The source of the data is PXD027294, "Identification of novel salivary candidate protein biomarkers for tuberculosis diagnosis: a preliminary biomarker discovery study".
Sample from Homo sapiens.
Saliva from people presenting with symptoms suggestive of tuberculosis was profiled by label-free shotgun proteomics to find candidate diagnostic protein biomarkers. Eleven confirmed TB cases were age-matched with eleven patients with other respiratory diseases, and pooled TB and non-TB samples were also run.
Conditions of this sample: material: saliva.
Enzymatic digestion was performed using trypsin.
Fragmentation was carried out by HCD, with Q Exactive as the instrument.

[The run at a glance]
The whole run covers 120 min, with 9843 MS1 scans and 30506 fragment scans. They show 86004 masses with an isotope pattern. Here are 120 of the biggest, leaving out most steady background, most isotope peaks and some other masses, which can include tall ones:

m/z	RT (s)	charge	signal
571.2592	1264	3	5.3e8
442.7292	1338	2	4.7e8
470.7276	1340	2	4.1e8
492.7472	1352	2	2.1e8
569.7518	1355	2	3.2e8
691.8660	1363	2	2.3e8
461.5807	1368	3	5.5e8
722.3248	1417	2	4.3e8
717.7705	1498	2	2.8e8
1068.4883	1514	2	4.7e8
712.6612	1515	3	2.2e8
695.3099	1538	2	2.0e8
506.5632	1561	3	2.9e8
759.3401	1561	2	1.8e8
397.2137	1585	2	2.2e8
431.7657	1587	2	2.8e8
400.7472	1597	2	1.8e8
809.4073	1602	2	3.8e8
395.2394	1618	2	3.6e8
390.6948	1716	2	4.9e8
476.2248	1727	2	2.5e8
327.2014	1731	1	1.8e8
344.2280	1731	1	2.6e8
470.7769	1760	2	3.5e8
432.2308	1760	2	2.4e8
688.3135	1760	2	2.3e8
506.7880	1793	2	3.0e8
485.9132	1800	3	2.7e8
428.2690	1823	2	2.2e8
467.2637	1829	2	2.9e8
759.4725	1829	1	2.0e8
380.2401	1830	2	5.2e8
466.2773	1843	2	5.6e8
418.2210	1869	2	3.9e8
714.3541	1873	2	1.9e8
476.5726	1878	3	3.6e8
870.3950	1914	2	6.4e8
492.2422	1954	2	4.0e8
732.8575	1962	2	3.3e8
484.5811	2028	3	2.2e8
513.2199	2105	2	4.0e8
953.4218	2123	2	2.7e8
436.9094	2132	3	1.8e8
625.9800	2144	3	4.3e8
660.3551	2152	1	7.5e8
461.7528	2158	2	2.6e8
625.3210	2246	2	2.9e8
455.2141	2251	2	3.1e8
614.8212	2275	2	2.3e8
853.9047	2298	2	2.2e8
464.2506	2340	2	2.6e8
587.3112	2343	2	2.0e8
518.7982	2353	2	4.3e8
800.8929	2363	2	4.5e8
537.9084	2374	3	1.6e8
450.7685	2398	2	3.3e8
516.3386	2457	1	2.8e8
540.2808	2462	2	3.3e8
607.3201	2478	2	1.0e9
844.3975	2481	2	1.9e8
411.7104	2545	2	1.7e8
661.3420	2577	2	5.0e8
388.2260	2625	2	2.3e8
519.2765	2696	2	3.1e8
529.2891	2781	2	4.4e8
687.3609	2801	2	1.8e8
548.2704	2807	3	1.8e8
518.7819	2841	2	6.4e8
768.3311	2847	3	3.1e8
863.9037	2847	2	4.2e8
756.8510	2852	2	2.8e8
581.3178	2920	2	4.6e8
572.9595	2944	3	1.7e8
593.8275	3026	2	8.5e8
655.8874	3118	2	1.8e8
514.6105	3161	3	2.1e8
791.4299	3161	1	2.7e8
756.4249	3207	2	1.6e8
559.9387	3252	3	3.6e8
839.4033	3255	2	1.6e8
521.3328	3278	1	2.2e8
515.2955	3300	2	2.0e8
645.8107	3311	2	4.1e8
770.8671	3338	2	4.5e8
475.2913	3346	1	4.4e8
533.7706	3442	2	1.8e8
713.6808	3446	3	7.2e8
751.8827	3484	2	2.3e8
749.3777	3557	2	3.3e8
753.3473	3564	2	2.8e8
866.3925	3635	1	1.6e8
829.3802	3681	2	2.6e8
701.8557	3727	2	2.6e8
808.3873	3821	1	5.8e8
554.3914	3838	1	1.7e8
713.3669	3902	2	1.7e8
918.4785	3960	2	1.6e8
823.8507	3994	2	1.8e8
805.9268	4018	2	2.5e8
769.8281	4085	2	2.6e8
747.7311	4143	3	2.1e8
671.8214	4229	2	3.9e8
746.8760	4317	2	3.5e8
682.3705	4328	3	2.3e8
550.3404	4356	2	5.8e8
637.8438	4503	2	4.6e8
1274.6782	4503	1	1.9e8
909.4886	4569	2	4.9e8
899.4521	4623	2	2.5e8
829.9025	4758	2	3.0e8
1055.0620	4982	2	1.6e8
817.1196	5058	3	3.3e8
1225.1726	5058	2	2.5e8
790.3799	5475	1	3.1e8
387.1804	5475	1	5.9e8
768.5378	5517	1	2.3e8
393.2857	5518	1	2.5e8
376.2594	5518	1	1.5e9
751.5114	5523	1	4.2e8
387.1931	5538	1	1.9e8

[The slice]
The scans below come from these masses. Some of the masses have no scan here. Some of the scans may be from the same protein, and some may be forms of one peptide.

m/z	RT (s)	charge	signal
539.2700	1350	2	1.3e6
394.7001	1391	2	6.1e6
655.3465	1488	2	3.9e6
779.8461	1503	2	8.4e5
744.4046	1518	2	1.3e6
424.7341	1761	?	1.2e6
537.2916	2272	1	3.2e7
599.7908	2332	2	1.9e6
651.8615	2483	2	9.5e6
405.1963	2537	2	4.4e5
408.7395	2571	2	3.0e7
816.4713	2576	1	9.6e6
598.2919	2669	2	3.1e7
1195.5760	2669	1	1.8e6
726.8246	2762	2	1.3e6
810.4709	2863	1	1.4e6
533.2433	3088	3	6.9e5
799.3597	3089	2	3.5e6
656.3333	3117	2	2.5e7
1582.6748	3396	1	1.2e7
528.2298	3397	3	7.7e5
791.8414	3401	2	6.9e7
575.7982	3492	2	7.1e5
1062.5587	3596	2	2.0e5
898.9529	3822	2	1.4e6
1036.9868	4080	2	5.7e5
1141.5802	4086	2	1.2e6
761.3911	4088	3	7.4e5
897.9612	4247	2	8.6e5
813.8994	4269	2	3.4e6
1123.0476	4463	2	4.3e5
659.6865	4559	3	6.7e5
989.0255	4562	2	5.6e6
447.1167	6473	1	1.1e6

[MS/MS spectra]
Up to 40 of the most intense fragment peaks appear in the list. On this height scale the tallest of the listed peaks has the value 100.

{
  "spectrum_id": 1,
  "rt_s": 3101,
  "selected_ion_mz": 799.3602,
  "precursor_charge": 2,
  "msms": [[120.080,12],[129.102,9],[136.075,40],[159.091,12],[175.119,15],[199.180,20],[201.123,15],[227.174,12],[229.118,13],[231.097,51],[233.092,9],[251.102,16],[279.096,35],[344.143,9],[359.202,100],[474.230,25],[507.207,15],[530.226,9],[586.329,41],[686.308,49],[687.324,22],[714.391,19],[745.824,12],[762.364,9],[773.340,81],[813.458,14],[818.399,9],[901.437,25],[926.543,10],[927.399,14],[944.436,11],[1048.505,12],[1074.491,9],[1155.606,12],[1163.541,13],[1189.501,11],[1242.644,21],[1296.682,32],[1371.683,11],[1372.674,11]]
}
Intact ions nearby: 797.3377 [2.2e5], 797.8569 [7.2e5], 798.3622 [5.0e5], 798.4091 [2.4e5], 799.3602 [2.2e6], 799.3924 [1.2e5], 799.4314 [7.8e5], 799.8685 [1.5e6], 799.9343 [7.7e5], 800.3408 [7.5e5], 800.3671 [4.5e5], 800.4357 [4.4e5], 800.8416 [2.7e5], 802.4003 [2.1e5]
What each peak is: y3+ at 359.202; y7+ at 773.340; y6+ at 686.308; Y immonium at 136.075; b2+ at 279.096; y4+ at 474.230; a2+ at 251.102; y1+ at 175.119; int. DL-CO at 201.123; b4+ at 507.207; int. DL at 229.118; F immonium at 120.080; y8+ at 944.436; y10-NH3+ at 1189.501; y9-NH3+ at 1074.491; int. DLD at 344.143
First choice: YDLDFK(+43.01)SPDDPSR (prob. 85%) / none of these (prob. 15%)
Protein: Alpha-enolase (ENO1, P06733)

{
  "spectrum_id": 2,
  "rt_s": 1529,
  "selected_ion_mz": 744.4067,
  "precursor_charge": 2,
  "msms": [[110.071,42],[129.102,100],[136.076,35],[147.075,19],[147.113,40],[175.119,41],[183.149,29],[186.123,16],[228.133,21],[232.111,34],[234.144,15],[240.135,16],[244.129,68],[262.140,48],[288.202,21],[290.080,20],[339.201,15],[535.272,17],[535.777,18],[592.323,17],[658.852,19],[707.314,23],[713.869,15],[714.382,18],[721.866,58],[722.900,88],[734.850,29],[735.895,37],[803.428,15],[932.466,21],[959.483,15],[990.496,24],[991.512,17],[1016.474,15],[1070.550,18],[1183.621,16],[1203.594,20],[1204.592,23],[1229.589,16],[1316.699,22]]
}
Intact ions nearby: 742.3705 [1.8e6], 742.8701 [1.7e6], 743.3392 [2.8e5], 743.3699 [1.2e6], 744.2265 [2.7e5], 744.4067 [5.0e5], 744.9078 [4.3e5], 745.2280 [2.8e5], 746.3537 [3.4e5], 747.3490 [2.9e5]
What each peak is: y1-H2O+ at 129.102; y2-H2O+ at 244.129; y2+ at 262.140; y1+ at 147.113; parent-NH3++ at 735.895; y7+ at 932.466; y10-NH3+ at 1229.589; y8-NH3+ at 1016.474; y6+ at 803.428; b3-NH3+ at 339.201
First choice: KLNVTEQEK(+43.01)IDK (prob. 40%) / none of these (prob. 60%)
Protein: Alpha-enolase (ENO1, P06733), if the peptide is right

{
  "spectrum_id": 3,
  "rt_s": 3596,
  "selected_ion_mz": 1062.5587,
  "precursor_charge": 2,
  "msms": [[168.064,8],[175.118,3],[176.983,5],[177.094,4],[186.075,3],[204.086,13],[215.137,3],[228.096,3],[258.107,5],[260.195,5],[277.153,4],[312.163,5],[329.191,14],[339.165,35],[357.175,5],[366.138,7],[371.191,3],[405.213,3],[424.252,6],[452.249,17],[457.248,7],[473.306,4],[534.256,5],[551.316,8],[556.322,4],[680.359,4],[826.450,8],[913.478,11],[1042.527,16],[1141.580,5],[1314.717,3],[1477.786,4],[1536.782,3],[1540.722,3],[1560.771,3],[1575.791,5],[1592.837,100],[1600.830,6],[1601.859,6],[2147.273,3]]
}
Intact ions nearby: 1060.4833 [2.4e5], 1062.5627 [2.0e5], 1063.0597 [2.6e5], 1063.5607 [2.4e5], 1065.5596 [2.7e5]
What each peak is: y2+ at 260.195; b4+ at 534.256; y4+ at 473.306; y12+ at 1477.786; b2+ at 277.153; y11+ at 1314.717; b3+ at 405.213
First choice: YLQEIYNSNNQK(+43.01)IVNLK (prob. 35%) / none of these (prob. 65%)
Protein: Fibrinogen gamma chain (FGG, P02679), if the peptide is right

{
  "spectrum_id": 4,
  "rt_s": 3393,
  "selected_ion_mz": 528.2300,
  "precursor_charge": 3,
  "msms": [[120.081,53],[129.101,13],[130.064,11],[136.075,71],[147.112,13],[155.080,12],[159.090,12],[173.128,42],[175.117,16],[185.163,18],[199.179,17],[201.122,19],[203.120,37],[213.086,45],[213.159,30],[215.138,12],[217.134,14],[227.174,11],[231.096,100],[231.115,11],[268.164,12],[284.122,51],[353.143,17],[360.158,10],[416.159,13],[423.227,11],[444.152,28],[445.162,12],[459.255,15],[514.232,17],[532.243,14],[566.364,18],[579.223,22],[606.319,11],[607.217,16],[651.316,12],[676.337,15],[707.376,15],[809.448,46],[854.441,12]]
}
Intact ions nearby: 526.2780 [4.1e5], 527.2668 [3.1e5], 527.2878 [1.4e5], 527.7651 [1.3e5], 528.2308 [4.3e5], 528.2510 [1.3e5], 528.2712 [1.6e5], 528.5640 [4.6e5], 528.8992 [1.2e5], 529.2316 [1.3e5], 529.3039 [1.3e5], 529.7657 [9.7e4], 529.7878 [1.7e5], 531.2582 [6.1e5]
What each peak is: y2+ at 231.096; Y immonium at 136.075; int. PDA at 284.122; y2-H2O+ at 213.086; a2+ at 203.120; int. PDAC(+57.02) at 444.152; b5-H2O+ at 514.232; y5-H2O+ at 607.217; b5+ at 532.243; b2+ at 231.115; b3+ at 360.158
First choice: MVETALTPDAC(+57.02)YPD (prob. 75%) / none of these (prob. 25%)
Protein: Immunoglobulin J chain (JCHAIN, P01591), if the peptide is right

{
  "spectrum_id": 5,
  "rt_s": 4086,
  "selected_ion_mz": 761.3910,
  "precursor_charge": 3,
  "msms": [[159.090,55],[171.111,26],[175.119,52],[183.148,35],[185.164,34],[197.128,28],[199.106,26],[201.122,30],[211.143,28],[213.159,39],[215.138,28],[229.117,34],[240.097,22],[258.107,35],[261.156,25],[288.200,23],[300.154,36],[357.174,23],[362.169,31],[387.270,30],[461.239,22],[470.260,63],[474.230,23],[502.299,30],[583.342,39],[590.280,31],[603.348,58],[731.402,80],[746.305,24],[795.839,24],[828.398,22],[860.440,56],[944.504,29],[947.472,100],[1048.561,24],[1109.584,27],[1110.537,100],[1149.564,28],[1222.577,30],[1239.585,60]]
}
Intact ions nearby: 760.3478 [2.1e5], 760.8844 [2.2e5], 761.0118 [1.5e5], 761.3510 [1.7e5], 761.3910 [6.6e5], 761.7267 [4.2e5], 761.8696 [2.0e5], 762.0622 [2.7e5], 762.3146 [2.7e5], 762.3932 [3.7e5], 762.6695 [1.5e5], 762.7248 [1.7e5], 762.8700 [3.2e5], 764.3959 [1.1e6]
What each peak is: y9+ at 1110.537; y8+ at 947.472; y6+ at 731.402; b4+ at 470.260; y10+ at 1239.585; y5+ at 603.348; y7+ at 860.440; y1+ at 175.119; b5+ at 583.342; b2+ at 213.159; int. IP-CO at 183.148; int. EQ at 258.107; a2+ at 185.164; int. VE at 229.117; int. PTYVE at 590.280; int. PTY at 362.169; y4+ at 502.299; y3+ at 387.270; int. VE-CO at 201.122; b8+ at 944.504; int. IP at 211.143; int. PT-CO at 171.111; int. PT at 199.106; y2+ at 288.200; int. VEQ at 357.174; int. PTYV at 461.239; int. EQ-H2O at 240.097
First choice: IVEQIPTYVEYSEQTDVLR (prob. 99%)
Protein: Phospholipase B-like 1 (PLBD1, Q6P4A8)

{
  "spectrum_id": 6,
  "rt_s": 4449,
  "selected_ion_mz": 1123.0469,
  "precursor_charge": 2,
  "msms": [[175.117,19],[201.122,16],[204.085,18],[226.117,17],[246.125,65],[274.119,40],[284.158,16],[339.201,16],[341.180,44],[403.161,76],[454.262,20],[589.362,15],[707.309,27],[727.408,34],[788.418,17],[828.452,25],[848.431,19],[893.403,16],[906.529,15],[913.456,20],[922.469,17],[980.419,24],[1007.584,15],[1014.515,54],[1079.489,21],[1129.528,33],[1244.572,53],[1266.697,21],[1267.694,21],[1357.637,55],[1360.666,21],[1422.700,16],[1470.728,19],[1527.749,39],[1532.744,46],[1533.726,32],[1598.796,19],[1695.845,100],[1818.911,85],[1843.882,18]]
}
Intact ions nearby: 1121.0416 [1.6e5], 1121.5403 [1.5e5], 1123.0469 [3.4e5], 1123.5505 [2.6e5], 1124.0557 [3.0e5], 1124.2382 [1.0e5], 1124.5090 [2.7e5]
What each peak is: y17+ at 1695.845; b3+ at 403.161; a2+ at 246.125; y13+ at 1357.637; y10+ at 1014.515; y12+ at 1244.572; b2+ at 274.119; y15+ at 1527.749; y7+ at 727.408; y11+ at 1129.528; y8+ at 828.452; y18-NH3++ at 913.456; y14+ at 1470.728; y17++ at 848.431; y16+ at 1598.796; y1+ at 175.117; int. PAG at 226.117; int. PAGL at 339.201
First choice: C(+57.02)IEFPAGLIDDGETPEAAALR (prob. 99%)
Protein: ADP-sugar pyrophosphatase (NUDT5, Q9UKK9)

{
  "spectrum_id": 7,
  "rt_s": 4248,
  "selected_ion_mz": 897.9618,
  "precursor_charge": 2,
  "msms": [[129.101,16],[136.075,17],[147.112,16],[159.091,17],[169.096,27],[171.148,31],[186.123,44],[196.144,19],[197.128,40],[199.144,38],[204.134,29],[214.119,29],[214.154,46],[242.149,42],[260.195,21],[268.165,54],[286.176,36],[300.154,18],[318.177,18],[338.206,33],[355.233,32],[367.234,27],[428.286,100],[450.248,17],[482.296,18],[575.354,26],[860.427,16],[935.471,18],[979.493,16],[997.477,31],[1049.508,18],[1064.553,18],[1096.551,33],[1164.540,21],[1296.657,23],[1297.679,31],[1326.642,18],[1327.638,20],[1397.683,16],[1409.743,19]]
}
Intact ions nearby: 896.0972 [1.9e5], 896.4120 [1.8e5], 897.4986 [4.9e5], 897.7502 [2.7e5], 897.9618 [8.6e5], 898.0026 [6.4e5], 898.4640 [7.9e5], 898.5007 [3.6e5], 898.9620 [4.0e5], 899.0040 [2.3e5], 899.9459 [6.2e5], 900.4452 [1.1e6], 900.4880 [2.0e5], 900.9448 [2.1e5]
What each peak is: no assignments
First choice: unassigned

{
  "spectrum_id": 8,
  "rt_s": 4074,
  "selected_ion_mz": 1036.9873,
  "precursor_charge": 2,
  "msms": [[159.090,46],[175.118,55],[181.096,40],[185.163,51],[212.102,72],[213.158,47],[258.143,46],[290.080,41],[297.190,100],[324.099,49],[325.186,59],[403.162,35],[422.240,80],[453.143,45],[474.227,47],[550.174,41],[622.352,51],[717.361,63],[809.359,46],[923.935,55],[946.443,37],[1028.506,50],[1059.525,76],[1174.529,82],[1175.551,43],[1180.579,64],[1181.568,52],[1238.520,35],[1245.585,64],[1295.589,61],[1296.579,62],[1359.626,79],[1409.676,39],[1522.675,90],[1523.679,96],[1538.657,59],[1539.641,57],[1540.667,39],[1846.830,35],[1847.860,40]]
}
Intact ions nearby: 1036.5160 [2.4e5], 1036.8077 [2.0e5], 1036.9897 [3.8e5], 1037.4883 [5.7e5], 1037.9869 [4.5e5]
What each peak is: y3+ at 422.240; y11+ at 1180.579; y12+ at 1295.589; y5+ at 622.352; a2+ at 185.163; b2+ at 213.158; W immonium at 159.090; y2-NH3+ at 258.143; int. YC(+57.02)E at 453.143; int. C(+57.02)EI at 403.162
First choice: LVYC(+57.02)EIDGSGNGWTVFQK (prob. 90%)
Protein: Fibrinogen gamma chain (FGG, P02679)

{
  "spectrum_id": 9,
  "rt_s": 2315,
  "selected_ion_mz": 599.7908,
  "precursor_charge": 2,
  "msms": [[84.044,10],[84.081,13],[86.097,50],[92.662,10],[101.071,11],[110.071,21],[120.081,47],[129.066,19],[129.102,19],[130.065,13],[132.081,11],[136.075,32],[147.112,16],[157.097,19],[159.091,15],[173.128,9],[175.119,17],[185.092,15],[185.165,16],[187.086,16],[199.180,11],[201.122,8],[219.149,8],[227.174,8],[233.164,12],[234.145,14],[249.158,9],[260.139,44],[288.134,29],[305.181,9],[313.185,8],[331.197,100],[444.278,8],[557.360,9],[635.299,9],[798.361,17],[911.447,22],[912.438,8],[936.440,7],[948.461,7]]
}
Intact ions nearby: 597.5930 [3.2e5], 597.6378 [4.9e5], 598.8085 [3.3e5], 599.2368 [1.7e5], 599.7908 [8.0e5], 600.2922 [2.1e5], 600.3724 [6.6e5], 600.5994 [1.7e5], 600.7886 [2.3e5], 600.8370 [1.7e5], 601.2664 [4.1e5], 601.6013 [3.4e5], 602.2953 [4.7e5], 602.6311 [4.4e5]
What each peak is: L/I immonium at 86.097; a2+ at 260.139; Y immonium at 136.075; b2+ at 288.134; y8+ at 911.447; y1-H2O+ at 129.102; y7+ at 798.361; y1+ at 147.112; W immonium at 159.091; K-NH3 immonium at 84.081; y3+ at 305.181; y6+ at 635.299
First choice: TWLYDNTTGK (prob. 99%)
Protein: Protein-glutamine gamma-glutamyltransferase E (TGM3, Q08188)

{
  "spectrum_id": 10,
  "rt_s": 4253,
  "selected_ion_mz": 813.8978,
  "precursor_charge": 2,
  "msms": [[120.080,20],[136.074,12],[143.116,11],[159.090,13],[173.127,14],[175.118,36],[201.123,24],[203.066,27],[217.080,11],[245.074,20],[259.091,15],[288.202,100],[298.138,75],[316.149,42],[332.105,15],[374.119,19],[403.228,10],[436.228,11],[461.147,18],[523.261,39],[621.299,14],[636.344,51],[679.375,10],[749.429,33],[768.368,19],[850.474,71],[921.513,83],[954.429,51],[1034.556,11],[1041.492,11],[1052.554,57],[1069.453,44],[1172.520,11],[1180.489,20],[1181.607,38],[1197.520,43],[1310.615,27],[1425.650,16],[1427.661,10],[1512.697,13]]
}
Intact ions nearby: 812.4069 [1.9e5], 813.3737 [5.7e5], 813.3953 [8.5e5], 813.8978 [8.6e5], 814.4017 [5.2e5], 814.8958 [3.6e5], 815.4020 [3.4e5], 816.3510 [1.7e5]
What each peak is: y8+ at 921.513; b3-H2O+ at 298.138; y7+ at 850.474; y9+ at 1052.554; y5+ at 636.344; b3+ at 316.149; y4+ at 523.261; y1+ at 175.118; y6+ at 749.429; b2+ at 201.123; int. DE at 245.074; F immonium at 120.080; int. DEE at 374.119; int. SDEE at 461.147; int. SDE at 332.105; int. EE at 259.091; a2+ at 173.127; y13+ at 1512.697; int. DE-CO at 217.080; y3+ at 436.228
First choice: LSDEEMATILSFNR selected as M+1 (prob. 90%)
Protein: Aldo-keto reductase family 1 member B10 (AKR1B10, O60218) (or a close relative)
Probably co-isolated: DSLLQDGEFSMDLR, charge 2, m/z 813.38; its peaks: b2+ at 203.066; y2+ at 288.202; y3+ at 403.228; y5+ at 621.299; y6+ at 768.368; y8+ at 954.429; y9+ at 1069.453; y10+ at 1197.520

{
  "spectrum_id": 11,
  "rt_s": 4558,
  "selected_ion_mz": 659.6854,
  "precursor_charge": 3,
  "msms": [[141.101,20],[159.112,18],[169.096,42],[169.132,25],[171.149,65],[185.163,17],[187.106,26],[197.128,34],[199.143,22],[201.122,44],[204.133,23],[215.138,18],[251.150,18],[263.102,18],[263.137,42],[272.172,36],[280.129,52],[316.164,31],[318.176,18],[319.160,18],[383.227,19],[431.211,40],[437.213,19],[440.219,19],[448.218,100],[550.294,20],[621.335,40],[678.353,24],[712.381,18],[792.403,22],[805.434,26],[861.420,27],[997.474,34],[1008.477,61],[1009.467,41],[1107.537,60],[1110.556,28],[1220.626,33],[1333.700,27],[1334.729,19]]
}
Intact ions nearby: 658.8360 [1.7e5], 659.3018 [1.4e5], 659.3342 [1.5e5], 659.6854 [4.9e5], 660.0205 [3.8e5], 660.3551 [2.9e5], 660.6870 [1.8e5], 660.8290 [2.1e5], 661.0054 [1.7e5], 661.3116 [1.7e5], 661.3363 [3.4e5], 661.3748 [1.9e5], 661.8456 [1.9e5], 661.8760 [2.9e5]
What each peak is: y4+ at 448.218; b10+ at 1008.477; b11+ at 1107.537; y2+ at 280.129; int. PA at 169.096; b9-H2O++ at 431.211; b6+ at 621.335; int. PV at 197.128; b12+ at 1220.626; int. PAF at 316.164; b13+ at 1333.700; b9-H2O+ at 861.420; b16-NH3++ at 805.434; int. PV-CO at 169.132; b7+ at 678.353; b8+ at 792.403; b5+ at 550.294; int. PA-CO at 141.101; b4+ at 437.213; b9++ at 440.219; y2-NH3+ at 263.102; b2+ at 251.150
First choice: HIADLAGNSEVILPVPAFN (prob. 99%)
Protein: Alpha-enolase (ENO1, P06733)

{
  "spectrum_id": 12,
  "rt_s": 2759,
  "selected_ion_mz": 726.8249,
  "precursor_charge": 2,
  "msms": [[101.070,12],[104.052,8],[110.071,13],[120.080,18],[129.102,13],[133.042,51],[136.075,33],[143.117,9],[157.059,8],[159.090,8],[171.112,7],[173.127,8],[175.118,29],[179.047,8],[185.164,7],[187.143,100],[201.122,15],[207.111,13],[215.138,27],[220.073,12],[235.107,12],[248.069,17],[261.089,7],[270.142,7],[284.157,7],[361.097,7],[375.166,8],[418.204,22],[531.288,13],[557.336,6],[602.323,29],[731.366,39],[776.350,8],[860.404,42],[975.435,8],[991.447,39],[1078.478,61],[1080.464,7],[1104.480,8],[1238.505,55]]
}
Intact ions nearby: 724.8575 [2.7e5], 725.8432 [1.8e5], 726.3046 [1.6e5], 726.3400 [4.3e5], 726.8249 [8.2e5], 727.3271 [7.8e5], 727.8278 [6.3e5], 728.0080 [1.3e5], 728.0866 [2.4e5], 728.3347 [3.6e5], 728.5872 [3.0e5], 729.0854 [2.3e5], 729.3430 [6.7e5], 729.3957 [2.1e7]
What each peak is: a2+ at 187.143; y9+ at 1078.478; y10+ at 1238.505; C(cam) immonium at 133.042; y7+ at 860.404; y6+ at 731.366; y8+ at 991.447; y5+ at 602.323; y1+ at 175.118; b2+ at 215.138; y3+ at 418.204; int. C(+57.02)S at 248.069; y4+ at 531.288; int. C(+57.02)S-CO at 220.073; M immonium at 104.052; b3+ at 375.166; int. ME at 261.089
First choice: TLC(+57.02)SMEEAINER (prob. 99%)
Protein: Resistin (RETN, Q9HD89)

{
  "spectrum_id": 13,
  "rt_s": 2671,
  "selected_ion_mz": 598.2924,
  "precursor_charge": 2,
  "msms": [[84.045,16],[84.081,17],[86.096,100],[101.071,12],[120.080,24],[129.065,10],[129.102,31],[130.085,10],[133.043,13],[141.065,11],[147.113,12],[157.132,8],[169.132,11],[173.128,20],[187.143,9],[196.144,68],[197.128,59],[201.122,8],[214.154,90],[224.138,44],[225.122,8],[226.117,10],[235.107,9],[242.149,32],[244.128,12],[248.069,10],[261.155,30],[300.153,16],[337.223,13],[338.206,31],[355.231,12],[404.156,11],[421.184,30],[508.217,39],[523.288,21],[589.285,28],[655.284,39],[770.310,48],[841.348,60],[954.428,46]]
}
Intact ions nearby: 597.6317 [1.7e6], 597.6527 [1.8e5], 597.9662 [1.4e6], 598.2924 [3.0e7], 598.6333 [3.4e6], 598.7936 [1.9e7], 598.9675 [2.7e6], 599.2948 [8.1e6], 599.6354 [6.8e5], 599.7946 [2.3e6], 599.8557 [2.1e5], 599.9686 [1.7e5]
What each peak is: L/I immonium at 86.096; a2+ at 214.154; y7+ at 841.348; y6+ at 770.310; y8+ at 954.428; b2-H2O+ at 224.138; y4+ at 508.217; y5+ at 655.284; b2+ at 242.149; y1-H2O+ at 129.102; b3-NH3+ at 338.206; y2+ at 261.155; y3+ at 421.184; parent-H2O++ at 589.285; F immonium at 120.080; b5-H2O+ at 523.288; K-NH3 immonium at 84.081; Q-NH3 immonium at 84.045; int. LAD at 300.153; b3-H2O+ at 337.223; C(cam) immonium at 133.043; y1+ at 147.113; a1+ at 101.071; y2-NH3+ at 244.128; b3+ at 355.231; y3-NH3+ at 404.156; int. SC(+57.02) at 248.069; y1-NH3+ at 130.085; int. FS at 235.107; b2-NH3+ at 225.122
First choice: QLLADFSC(+57.02)NK (prob. 99%)
Protein: Protein-glutamine gamma-glutamyltransferase E (TGM3, Q08188)

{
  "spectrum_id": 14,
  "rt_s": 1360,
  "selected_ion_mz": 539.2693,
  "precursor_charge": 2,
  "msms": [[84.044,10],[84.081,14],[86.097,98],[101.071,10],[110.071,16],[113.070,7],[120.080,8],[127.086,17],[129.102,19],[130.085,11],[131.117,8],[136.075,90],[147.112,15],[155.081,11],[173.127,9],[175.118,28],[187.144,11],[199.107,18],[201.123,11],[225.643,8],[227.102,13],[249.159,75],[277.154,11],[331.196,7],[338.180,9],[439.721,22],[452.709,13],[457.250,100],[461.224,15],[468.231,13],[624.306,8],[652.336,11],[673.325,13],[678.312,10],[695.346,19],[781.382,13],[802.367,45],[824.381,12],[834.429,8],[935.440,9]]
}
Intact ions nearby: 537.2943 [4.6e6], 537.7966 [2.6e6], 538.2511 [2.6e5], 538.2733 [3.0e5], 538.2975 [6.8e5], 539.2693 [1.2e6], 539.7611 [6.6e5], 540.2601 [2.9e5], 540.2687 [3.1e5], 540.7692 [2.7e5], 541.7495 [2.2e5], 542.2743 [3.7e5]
What each peak is: Y immonium at 136.075; y1+ at 175.118; a2+ at 129.102; y5+ at 695.346; y7++ at 461.224; y7-NH3++ at 452.709; y6+ at 824.381; E-H2O immonium at 84.044; y5-NH3+ at 678.312; y2+ at 338.180; y4+ at 624.306
First choice: VGPEADK(+43.01)YR (prob. 70%) / (+43.01)-VGPEADKYR (prob. 15%)
The fragments leave the site open.
Protein: Fibrinogen gamma chain (FGG, P02679)

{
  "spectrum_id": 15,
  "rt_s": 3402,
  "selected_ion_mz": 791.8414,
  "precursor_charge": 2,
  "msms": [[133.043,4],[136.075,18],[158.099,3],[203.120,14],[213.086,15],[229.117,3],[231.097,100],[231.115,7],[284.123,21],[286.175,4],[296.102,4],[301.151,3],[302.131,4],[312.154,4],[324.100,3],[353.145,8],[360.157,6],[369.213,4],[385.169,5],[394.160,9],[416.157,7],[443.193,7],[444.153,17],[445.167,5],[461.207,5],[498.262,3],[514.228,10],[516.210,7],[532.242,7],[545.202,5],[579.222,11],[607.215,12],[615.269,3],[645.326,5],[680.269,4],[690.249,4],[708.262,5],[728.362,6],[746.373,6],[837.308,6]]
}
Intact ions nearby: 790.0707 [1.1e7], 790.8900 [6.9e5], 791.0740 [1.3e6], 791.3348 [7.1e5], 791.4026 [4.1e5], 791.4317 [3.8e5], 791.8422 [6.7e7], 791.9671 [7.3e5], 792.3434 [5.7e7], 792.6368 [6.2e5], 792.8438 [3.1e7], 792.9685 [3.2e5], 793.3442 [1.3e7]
What each peak is: y2+ at 231.097; int. PDA at 284.123; Y immonium at 136.075; int. PDAC(+57.02) at 444.153; y2-H2O+ at 213.086; a2+ at 203.120; y5-H2O+ at 607.215; b5-H2O+ at 514.228; y3+ at 394.160; b2+ at 231.115; b5+ at 532.242; b4-H2O+ at 443.193; b7-H2O+ at 728.362; y7+ at 837.308; b3+ at 360.157; b7+ at 746.373; int. TPDA at 385.169; b6+ at 645.326; b4+ at 461.207; int. ETA at 302.131; int. TAL at 286.175; C(cam) immonium at 133.043; int. C(+57.02)Y at 324.100; int. VE at 229.117
First choice: MVETALTPDAC(+57.02)YPD (prob. 99%)
Protein: Immunoglobulin J chain (JCHAIN, P01591)

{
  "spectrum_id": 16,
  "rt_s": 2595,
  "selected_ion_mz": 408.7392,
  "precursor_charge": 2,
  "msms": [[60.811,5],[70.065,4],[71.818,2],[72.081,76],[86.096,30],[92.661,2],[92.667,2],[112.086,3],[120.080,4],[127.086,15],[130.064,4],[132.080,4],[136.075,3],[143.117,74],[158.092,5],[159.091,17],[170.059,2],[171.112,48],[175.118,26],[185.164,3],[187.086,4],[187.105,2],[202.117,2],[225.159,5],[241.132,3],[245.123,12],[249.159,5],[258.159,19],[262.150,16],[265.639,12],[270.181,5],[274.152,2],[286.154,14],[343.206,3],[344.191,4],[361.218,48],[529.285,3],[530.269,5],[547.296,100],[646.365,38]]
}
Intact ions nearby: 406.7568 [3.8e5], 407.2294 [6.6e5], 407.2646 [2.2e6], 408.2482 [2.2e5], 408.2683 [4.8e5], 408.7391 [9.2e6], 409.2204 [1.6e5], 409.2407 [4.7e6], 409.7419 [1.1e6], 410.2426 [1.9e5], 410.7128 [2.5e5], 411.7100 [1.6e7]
What each peak is: y4+ at 547.296; V immonium at 72.081; a2+ at 143.117; b2+ at 171.112; y3+ at 361.218; y5+ at 646.365; L/I immonium at 86.096; y1+ at 175.118; int. VW-CO at 258.159; W immonium at 159.091; y2+ at 262.150; int. VW at 286.154; y4-NH3++ at 265.639; y2-NH3+ at 245.123; y4-NH3+ at 530.269; b3+ at 270.181; y1-NH3+ at 158.092; y3-NH3+ at 344.191; y4-H2O+ at 529.285; R-NH3 immonium at 112.086; y3-H2O+ at 343.206; int. VS at 187.105; y4++ at 274.152
First choice: GLVWVSR (prob. 99%)
Protein: Immunoglobulin heavy variable 3-74 (IGHV3-74, A0A0B4J1X5)

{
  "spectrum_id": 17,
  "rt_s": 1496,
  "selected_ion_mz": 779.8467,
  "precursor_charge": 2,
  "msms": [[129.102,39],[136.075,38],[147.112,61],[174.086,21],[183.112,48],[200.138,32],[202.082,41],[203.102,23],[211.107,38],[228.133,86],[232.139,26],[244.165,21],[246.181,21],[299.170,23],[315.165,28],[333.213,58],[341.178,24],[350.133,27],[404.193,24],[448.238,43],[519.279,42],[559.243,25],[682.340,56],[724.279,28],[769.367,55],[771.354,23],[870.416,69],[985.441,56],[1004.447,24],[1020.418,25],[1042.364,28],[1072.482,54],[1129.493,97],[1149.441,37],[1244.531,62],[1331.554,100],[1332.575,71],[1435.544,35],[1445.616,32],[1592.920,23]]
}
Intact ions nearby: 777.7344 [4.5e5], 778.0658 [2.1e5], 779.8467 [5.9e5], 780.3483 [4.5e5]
What each peak is: y13+ at 1331.554; y11+ at 1129.493; b2+ at 228.133; y8+ at 870.416; y12+ at 1244.531; y1+ at 147.112; y3+ at 333.213; y6+ at 682.340; y9+ at 985.441; y7+ at 769.367; y10+ at 1072.482; y4+ at 448.238; y5+ at 519.279; int. NS at 202.082; y1-H2O+ at 129.102; b2-NH3+ at 211.107; Y immonium at 136.075; a2+ at 200.138; y14+ at 1445.616; b3+ at 315.165; int. YAD at 350.133; y2+ at 246.181; int. NS-CO at 174.086
First choice: INSDGSS(+27.99)TSYADSVK (prob. 85%) / none of these (prob. 15%)
Protein: Immunoglobulin heavy variable 3-74 (IGHV3-74, A0A0B4J1X5)

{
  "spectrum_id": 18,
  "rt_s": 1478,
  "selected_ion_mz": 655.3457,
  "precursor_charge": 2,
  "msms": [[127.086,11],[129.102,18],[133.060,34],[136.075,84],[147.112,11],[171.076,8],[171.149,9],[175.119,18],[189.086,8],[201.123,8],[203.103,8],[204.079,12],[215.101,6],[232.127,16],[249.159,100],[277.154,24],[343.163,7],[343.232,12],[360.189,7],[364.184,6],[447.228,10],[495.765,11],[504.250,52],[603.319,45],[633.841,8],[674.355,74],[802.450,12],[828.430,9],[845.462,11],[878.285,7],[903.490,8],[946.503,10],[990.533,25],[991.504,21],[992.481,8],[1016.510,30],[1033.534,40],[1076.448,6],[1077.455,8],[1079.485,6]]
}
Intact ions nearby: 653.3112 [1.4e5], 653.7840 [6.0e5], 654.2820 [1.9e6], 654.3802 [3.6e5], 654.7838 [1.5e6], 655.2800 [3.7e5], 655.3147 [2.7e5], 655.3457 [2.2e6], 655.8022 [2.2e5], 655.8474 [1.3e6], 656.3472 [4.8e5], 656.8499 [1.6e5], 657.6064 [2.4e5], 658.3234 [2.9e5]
What each peak is: a2+ at 249.159; Y immonium at 136.075; y7+ at 674.355; y5+ at 504.250; y6+ at 603.319; y10+ at 1033.534; y10-NH3+ at 1016.510; b2+ at 277.154; y1+ at 175.119; y8+ at 845.462; y9+ at 946.503; y4+ at 447.228; y8-NH3+ at 828.430; int. ST-H2O at 171.076; int. IS at 201.123; int. ST at 189.086; int. STK(+43.01) at 360.189; b3+ at 364.184
First choice: YISTK(+43.01)AVGSNAR (prob. 90%)
Protein: Protein-glutamine gamma-glutamyltransferase E (TGM3, Q08188)

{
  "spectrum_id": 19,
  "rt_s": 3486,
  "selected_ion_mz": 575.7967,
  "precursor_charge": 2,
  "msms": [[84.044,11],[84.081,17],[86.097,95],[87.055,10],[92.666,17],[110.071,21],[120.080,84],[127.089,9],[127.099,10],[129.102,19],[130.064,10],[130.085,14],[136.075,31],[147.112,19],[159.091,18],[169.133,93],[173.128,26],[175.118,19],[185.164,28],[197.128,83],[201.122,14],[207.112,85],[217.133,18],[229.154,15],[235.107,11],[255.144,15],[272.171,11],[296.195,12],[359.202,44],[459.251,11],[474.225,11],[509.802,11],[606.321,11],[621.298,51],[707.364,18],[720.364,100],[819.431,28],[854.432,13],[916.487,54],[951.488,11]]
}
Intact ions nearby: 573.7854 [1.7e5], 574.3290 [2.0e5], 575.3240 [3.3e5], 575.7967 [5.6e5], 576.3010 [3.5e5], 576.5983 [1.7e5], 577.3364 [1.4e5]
What each peak is: y6+ at 720.364; int. PV-CO at 169.133; a2+ at 207.112; F immonium at 120.080; int. PV at 197.128; y8+ at 916.487; y5+ at 621.298; y3+ at 359.202; y7+ at 819.431; y1+ at 175.118; y2-NH3+ at 255.144; int. PVV at 296.195; y2+ at 272.171; y4+ at 474.225; b2+ at 235.107
First choice: SFPVVFDSPR (prob. 99%)
Protein: Protein-arginine deiminase type-1 (PADI1, Q9ULC6)

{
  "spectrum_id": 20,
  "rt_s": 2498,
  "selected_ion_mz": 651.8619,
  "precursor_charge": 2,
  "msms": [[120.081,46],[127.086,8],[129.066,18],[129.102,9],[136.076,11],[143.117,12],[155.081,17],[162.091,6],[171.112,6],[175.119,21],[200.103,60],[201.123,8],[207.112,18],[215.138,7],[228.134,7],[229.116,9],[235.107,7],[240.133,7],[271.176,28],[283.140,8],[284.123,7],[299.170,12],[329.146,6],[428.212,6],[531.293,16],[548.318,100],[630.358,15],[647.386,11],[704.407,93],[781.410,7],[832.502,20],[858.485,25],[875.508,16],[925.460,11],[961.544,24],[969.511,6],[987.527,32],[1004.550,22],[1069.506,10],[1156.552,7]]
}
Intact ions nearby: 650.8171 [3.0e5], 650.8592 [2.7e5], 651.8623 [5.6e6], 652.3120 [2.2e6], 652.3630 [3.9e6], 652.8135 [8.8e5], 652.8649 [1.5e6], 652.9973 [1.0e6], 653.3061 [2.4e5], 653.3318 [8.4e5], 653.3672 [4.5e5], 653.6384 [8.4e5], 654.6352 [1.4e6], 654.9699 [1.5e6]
What each peak is: y4+ at 548.318; y6+ at 704.407; b3+ at 200.103; y8-NH3+ at 987.527; a4+ at 271.176; y7-NH3+ at 858.485; y8+ at 1004.550; y1+ at 175.119; b2+ at 129.066; y4-NH3+ at 531.293; y7+ at 875.508; y5-NH3+ at 630.358; b4+ at 299.170; int. AV-CO at 143.117; y5+ at 647.386; Y immonium at 136.076; int. VE at 229.116; int. VE-CO at 201.123; int. GAV at 228.134; b5+ at 428.212; int. AV at 171.112
First choice: AGAVEK(+43.01)GVPLYR (prob. 90%)
Protein: Alpha-enolase (ENO1, P06733)

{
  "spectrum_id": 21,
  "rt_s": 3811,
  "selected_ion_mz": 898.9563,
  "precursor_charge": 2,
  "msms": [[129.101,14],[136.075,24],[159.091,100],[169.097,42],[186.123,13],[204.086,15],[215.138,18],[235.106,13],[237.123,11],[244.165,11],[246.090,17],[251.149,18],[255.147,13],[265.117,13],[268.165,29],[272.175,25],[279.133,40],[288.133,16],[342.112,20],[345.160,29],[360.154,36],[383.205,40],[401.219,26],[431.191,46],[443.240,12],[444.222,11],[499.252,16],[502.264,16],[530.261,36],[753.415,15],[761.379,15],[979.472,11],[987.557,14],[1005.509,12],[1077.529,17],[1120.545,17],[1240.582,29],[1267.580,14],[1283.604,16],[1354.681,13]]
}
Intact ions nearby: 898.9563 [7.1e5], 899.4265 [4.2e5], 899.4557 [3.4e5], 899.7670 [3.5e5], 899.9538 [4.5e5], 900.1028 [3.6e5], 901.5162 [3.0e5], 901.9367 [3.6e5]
What each peak is: W immonium at 159.091; b3-H2O+ at 383.205; b3+ at 401.219; Y immonium at 136.075; b2+ at 215.138; y9+ at 1120.545; y10+ at 1283.604; y1-H2O+ at 129.101; y3-H2O+ at 443.240; y8+ at 1005.509; y3-NH3+ at 444.222
First choice: ITWLYDNTTGK(+43.01)QWK (prob. 40%) / none of these (prob. 60%)
Protein: Protein-glutamine gamma-glutamyltransferase E (TGM3, Q08188), if the peptide is right

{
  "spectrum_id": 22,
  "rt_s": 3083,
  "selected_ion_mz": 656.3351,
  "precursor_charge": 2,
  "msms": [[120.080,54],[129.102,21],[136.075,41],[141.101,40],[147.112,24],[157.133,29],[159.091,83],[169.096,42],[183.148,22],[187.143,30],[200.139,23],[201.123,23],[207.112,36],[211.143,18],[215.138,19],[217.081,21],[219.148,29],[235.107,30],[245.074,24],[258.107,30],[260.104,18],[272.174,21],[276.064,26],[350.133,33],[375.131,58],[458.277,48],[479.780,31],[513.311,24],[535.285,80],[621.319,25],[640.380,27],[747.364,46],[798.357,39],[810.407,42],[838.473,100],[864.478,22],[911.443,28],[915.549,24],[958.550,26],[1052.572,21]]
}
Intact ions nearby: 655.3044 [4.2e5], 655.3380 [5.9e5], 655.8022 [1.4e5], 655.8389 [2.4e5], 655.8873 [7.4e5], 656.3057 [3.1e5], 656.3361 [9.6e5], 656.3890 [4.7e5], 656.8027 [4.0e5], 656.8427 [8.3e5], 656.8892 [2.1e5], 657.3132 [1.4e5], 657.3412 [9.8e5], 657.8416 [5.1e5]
Relative to scan 9, the neutral mass is about 113.09 Da heavier. Recurring here: that scan's y1+, y7+ and y8+.
What each peak is: W immonium at 159.091; Y immonium at 136.075; y7+ at 798.357; a2+ at 187.143; y8+ at 911.443; y1+ at 147.112; y1-H2O+ at 129.102; b2+ at 215.138
First choice: ITWLYDNTTGK (prob. 80%) / none of these (prob. 20%)
Protein: Protein-glutamine gamma-glutamyltransferase E (TGM3, Q08188), if the peptide is right

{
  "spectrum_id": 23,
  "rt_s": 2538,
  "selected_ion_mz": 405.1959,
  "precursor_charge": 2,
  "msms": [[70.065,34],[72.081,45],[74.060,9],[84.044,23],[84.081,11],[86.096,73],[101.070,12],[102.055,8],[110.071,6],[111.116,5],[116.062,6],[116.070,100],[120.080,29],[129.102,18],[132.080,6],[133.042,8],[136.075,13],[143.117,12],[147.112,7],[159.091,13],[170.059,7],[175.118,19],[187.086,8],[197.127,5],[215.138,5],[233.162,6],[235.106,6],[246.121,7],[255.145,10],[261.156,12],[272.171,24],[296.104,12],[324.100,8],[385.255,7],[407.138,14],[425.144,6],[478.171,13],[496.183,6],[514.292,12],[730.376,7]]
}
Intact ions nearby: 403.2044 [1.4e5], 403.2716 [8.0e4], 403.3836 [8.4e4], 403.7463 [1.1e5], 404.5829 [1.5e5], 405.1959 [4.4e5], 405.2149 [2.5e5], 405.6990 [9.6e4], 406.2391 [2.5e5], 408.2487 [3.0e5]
What each peak is: y1+ at 116.070; V immonium at 72.081; P immonium at 70.065; b3-H2O+ at 407.138; Y immonium at 136.075; b4-H2O+ at 478.171; a2+ at 296.104; T immonium at 74.060; b2+ at 324.100; a1+ at 133.042; b4+ at 496.183; b3+ at 425.144; y2-H2O+ at 197.127; y2+ at 215.138
First choice: C(+57.02)YTAVVP (prob. 98%)
Protein: Immunoglobulin J chain (JCHAIN, P01591)

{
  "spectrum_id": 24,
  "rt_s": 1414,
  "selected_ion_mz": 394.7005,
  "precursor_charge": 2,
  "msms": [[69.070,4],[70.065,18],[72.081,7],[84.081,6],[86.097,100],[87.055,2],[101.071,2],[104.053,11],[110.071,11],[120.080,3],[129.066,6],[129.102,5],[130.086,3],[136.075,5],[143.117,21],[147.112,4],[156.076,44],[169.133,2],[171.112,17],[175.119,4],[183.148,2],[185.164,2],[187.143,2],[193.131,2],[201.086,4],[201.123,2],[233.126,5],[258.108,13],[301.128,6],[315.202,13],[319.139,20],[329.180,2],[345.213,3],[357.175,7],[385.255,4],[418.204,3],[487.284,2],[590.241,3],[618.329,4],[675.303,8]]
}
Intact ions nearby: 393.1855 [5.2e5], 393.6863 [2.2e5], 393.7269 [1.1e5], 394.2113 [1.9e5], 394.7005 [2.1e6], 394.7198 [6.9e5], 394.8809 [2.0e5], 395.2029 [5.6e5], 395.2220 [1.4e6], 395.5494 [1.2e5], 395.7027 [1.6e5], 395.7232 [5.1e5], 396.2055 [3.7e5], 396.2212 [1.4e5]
What each peak is: L/I immonium at 86.097; y1+ at 156.076; a2+ at 143.117; y2+ at 319.139; b2+ at 171.112; int. GAE at 258.108; H immonium at 110.071; y6+ at 675.303; int. GAEV at 357.175; V immonium at 72.081; y2-H2O+ at 301.128; int. GA at 129.066; Y immonium at 136.075; int. AE at 201.086; y3+ at 418.204; int. GA-CO at 101.071
First choice: LGAEVYH (prob. 50%) / IGAEVYH (prob. 50%)
Mass alone cannot separate the I and L versions.
Protein: Alpha-enolase (ENO1, P06733) (or a close relative)

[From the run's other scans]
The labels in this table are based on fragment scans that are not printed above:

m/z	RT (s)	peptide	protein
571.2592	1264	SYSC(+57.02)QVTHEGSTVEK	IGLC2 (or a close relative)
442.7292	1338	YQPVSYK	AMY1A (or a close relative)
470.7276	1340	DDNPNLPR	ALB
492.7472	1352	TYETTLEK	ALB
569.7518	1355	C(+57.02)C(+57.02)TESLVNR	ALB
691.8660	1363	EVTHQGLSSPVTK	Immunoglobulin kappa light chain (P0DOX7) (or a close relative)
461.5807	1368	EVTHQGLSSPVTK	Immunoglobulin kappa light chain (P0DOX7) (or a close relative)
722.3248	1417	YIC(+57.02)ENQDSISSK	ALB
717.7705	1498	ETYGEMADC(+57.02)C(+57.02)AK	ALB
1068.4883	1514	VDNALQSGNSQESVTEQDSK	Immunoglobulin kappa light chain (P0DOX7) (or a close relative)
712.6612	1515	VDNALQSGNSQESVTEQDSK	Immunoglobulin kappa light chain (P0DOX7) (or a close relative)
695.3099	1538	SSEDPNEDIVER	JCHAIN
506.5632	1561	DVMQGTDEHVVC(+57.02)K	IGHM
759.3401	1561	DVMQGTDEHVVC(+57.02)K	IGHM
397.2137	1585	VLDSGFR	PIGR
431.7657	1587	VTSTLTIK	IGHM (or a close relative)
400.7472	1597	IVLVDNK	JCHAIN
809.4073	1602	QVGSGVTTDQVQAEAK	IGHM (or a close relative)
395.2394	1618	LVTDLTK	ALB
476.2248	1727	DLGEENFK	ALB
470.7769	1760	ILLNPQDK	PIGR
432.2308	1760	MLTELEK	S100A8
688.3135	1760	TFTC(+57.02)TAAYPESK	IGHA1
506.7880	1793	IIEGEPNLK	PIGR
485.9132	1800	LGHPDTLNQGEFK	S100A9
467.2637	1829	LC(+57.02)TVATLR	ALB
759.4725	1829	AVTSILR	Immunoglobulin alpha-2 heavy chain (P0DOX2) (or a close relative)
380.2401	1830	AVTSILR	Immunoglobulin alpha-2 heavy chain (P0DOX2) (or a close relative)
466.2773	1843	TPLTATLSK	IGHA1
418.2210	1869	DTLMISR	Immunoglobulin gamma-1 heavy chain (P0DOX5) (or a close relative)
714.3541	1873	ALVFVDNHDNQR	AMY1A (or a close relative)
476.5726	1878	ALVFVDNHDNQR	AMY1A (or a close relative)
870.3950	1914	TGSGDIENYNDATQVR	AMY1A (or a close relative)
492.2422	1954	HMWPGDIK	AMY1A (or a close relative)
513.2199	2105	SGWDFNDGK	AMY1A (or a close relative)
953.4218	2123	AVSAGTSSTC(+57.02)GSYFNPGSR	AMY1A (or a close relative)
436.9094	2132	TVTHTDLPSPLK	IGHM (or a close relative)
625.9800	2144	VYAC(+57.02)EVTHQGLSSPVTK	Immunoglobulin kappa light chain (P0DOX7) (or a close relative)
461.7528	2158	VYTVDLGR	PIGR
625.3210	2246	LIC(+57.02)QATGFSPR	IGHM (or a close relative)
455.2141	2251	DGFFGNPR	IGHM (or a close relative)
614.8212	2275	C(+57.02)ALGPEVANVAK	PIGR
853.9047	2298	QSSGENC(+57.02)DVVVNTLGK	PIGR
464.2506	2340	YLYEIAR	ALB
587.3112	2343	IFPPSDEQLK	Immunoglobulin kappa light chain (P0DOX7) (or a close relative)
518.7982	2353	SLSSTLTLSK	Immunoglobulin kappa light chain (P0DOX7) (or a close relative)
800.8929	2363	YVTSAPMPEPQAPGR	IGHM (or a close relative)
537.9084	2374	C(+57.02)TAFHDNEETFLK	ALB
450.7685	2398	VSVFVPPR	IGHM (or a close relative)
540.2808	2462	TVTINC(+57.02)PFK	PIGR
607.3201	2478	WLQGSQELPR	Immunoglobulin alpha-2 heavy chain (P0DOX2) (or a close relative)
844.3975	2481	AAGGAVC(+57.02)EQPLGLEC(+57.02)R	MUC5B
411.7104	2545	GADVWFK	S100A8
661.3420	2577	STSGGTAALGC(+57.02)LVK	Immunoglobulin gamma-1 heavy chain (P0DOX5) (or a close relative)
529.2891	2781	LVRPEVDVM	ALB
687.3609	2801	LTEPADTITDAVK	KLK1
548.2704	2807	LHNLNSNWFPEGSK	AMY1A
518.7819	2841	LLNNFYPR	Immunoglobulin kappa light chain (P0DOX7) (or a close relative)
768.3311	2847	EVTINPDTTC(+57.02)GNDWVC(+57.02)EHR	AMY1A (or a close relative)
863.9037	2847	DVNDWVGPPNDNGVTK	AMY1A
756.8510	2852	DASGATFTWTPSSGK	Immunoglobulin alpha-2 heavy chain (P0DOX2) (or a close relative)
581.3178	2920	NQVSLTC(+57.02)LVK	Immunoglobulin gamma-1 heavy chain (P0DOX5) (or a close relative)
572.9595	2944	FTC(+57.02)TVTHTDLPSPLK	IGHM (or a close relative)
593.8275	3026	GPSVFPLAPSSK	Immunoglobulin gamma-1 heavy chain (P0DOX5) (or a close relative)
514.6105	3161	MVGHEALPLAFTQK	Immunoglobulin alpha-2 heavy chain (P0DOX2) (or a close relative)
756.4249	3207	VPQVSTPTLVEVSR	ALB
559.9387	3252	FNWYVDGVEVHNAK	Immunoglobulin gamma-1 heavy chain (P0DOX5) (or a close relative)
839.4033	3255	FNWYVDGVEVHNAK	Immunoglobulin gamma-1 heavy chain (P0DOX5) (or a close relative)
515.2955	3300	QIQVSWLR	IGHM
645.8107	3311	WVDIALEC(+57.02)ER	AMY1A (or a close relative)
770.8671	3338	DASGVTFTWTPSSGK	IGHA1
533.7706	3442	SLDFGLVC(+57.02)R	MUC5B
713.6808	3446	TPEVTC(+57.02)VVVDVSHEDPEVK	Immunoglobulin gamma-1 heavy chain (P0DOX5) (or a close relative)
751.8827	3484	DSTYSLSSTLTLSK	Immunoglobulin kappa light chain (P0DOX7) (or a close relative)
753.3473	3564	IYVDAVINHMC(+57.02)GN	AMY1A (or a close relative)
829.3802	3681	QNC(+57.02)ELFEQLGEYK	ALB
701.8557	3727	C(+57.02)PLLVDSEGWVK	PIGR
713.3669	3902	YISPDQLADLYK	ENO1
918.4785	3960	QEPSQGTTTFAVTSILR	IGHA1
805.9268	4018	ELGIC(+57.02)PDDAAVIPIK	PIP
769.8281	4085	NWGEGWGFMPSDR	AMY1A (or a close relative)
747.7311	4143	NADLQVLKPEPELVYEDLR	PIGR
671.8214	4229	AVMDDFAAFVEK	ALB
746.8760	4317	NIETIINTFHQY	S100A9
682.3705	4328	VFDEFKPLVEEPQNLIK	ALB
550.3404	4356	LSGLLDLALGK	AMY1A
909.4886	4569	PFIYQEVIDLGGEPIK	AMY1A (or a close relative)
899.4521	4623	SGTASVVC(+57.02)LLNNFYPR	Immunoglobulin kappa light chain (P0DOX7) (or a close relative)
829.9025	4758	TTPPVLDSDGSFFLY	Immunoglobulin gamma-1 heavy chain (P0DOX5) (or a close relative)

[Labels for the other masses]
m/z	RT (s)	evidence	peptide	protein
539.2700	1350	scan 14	VGPEADK(+43.01)YR (site uncertain)	FGG
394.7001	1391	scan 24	LGAEVYH (I or L uncertain)	ENO1 (or a close relative)
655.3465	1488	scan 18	YISTK(+43.01)AVGSNAR	TGM3
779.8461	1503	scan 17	INSDGSS(+27.99)TSYADSVK	IGHV3-74
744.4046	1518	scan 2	KLNVTEQEK(+43.01)IDK (only a guess)	ENO1, if the peptide is right
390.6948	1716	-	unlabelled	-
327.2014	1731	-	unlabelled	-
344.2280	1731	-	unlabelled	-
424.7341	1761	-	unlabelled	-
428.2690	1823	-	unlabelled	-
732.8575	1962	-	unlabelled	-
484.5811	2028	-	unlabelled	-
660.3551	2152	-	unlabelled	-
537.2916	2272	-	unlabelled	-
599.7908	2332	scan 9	TWLYDNTTGK	TGM3
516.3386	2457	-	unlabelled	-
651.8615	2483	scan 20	AGAVEK(+43.01)GVPLYR	ENO1
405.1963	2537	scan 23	C(+57.02)YTAVVP	JCHAIN
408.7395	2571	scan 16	GLVWVSR	IGHV3-74
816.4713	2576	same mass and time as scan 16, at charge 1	GLVWVSR	IGHV3-74
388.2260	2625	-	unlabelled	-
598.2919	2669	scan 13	QLLADFSC(+57.02)NK	TGM3
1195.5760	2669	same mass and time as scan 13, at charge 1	QLLADFSC(+57.02)NK	TGM3
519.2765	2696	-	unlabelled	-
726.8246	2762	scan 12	TLC(+57.02)SMEEAINER	RETN
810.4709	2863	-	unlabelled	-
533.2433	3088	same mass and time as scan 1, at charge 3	YDLDFK(+43.01)SPDDPSR	ENO1
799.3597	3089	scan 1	YDLDFK(+43.01)SPDDPSR	ENO1
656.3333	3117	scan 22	ITWLYDNTTGK (uncertain)	TGM3, if the peptide is right
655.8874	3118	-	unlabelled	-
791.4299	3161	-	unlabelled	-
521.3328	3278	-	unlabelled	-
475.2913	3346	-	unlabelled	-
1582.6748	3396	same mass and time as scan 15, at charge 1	MVETALTPDAC(+57.02)YPD	JCHAIN
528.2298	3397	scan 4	MVETALTPDAC(+57.02)YPD (uncertain)	JCHAIN, if the peptide is right
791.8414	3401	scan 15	MVETALTPDAC(+57.02)YPD	JCHAIN
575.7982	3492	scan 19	SFPVVFDSPR	PADI1
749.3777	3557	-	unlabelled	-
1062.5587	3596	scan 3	YLQEIYNSNNQK(+43.01)IVNLK (only a guess)	FGG, if the peptide is right
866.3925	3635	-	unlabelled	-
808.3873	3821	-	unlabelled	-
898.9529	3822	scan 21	ITWLYDNTTGK(+43.01)QWK (only a guess)	TGM3, if the peptide is right
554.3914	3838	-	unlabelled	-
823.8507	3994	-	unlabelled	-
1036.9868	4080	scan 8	LVYC(+57.02)EIDGSGNGWTVFQK	FGG
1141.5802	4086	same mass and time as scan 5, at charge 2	IVEQIPTYVEYSEQTDVLR	PLBD1
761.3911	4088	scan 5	IVEQIPTYVEYSEQTDVLR	PLBD1
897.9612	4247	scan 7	unlabelled	-
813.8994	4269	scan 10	LSDEEMATILSFNR selected as M+1	AKR1B10 (or a close relative)
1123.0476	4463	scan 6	C(+57.02)IEFPAGLIDDGETPEAAALR	NUDT5
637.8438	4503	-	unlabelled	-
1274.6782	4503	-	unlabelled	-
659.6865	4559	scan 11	HIADLAGNSEVILPVPAFN	ENO1
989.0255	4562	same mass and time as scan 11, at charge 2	HIADLAGNSEVILPVPAFN	ENO1
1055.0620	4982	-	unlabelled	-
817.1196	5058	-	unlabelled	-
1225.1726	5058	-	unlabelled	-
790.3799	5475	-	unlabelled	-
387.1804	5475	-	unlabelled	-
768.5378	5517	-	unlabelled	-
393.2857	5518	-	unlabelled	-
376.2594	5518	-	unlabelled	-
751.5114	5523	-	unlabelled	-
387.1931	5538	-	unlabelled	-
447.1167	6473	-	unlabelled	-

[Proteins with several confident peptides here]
- Scans 1, 11, 20 and 24: 4 peptides of Alpha-enolase (ENO1, P06733). These scans cover residues 121-151, 184-190 and 257-269 of its 434 residues. 1 of the peptides could also come from a close relative. Scan 2 may belong here too.
- Scans 8 and 14: 2 peptides of Fibrinogen gamma chain (FGG, P02679). These scans cover residues 205-222 and 293-301 of its 453 residues. Scan 3 may belong here too.
- Scans 9, 13 and 18: 3 peptides of Protein-glutamine gamma-glutamyltransferase E (TGM3, Q08188). These scans cover residues 399-408, 422-433 and 670-679 of its 693 residues. Scans 21 and 22 may belong here too.
- Scans 15 and 23: 2 peptides of Immunoglobulin J chain (JCHAIN, P01591). These scans cover residues 131-137 and 146-159 of its 159 residues. Scan 4 may belong here too.
- Scans 16 and 17: 2 peptides of Immunoglobulin heavy variable 3-74 (IGHV3-74, A0A0B4J1X5). These scans cover residues 63-84 of its 117 residues.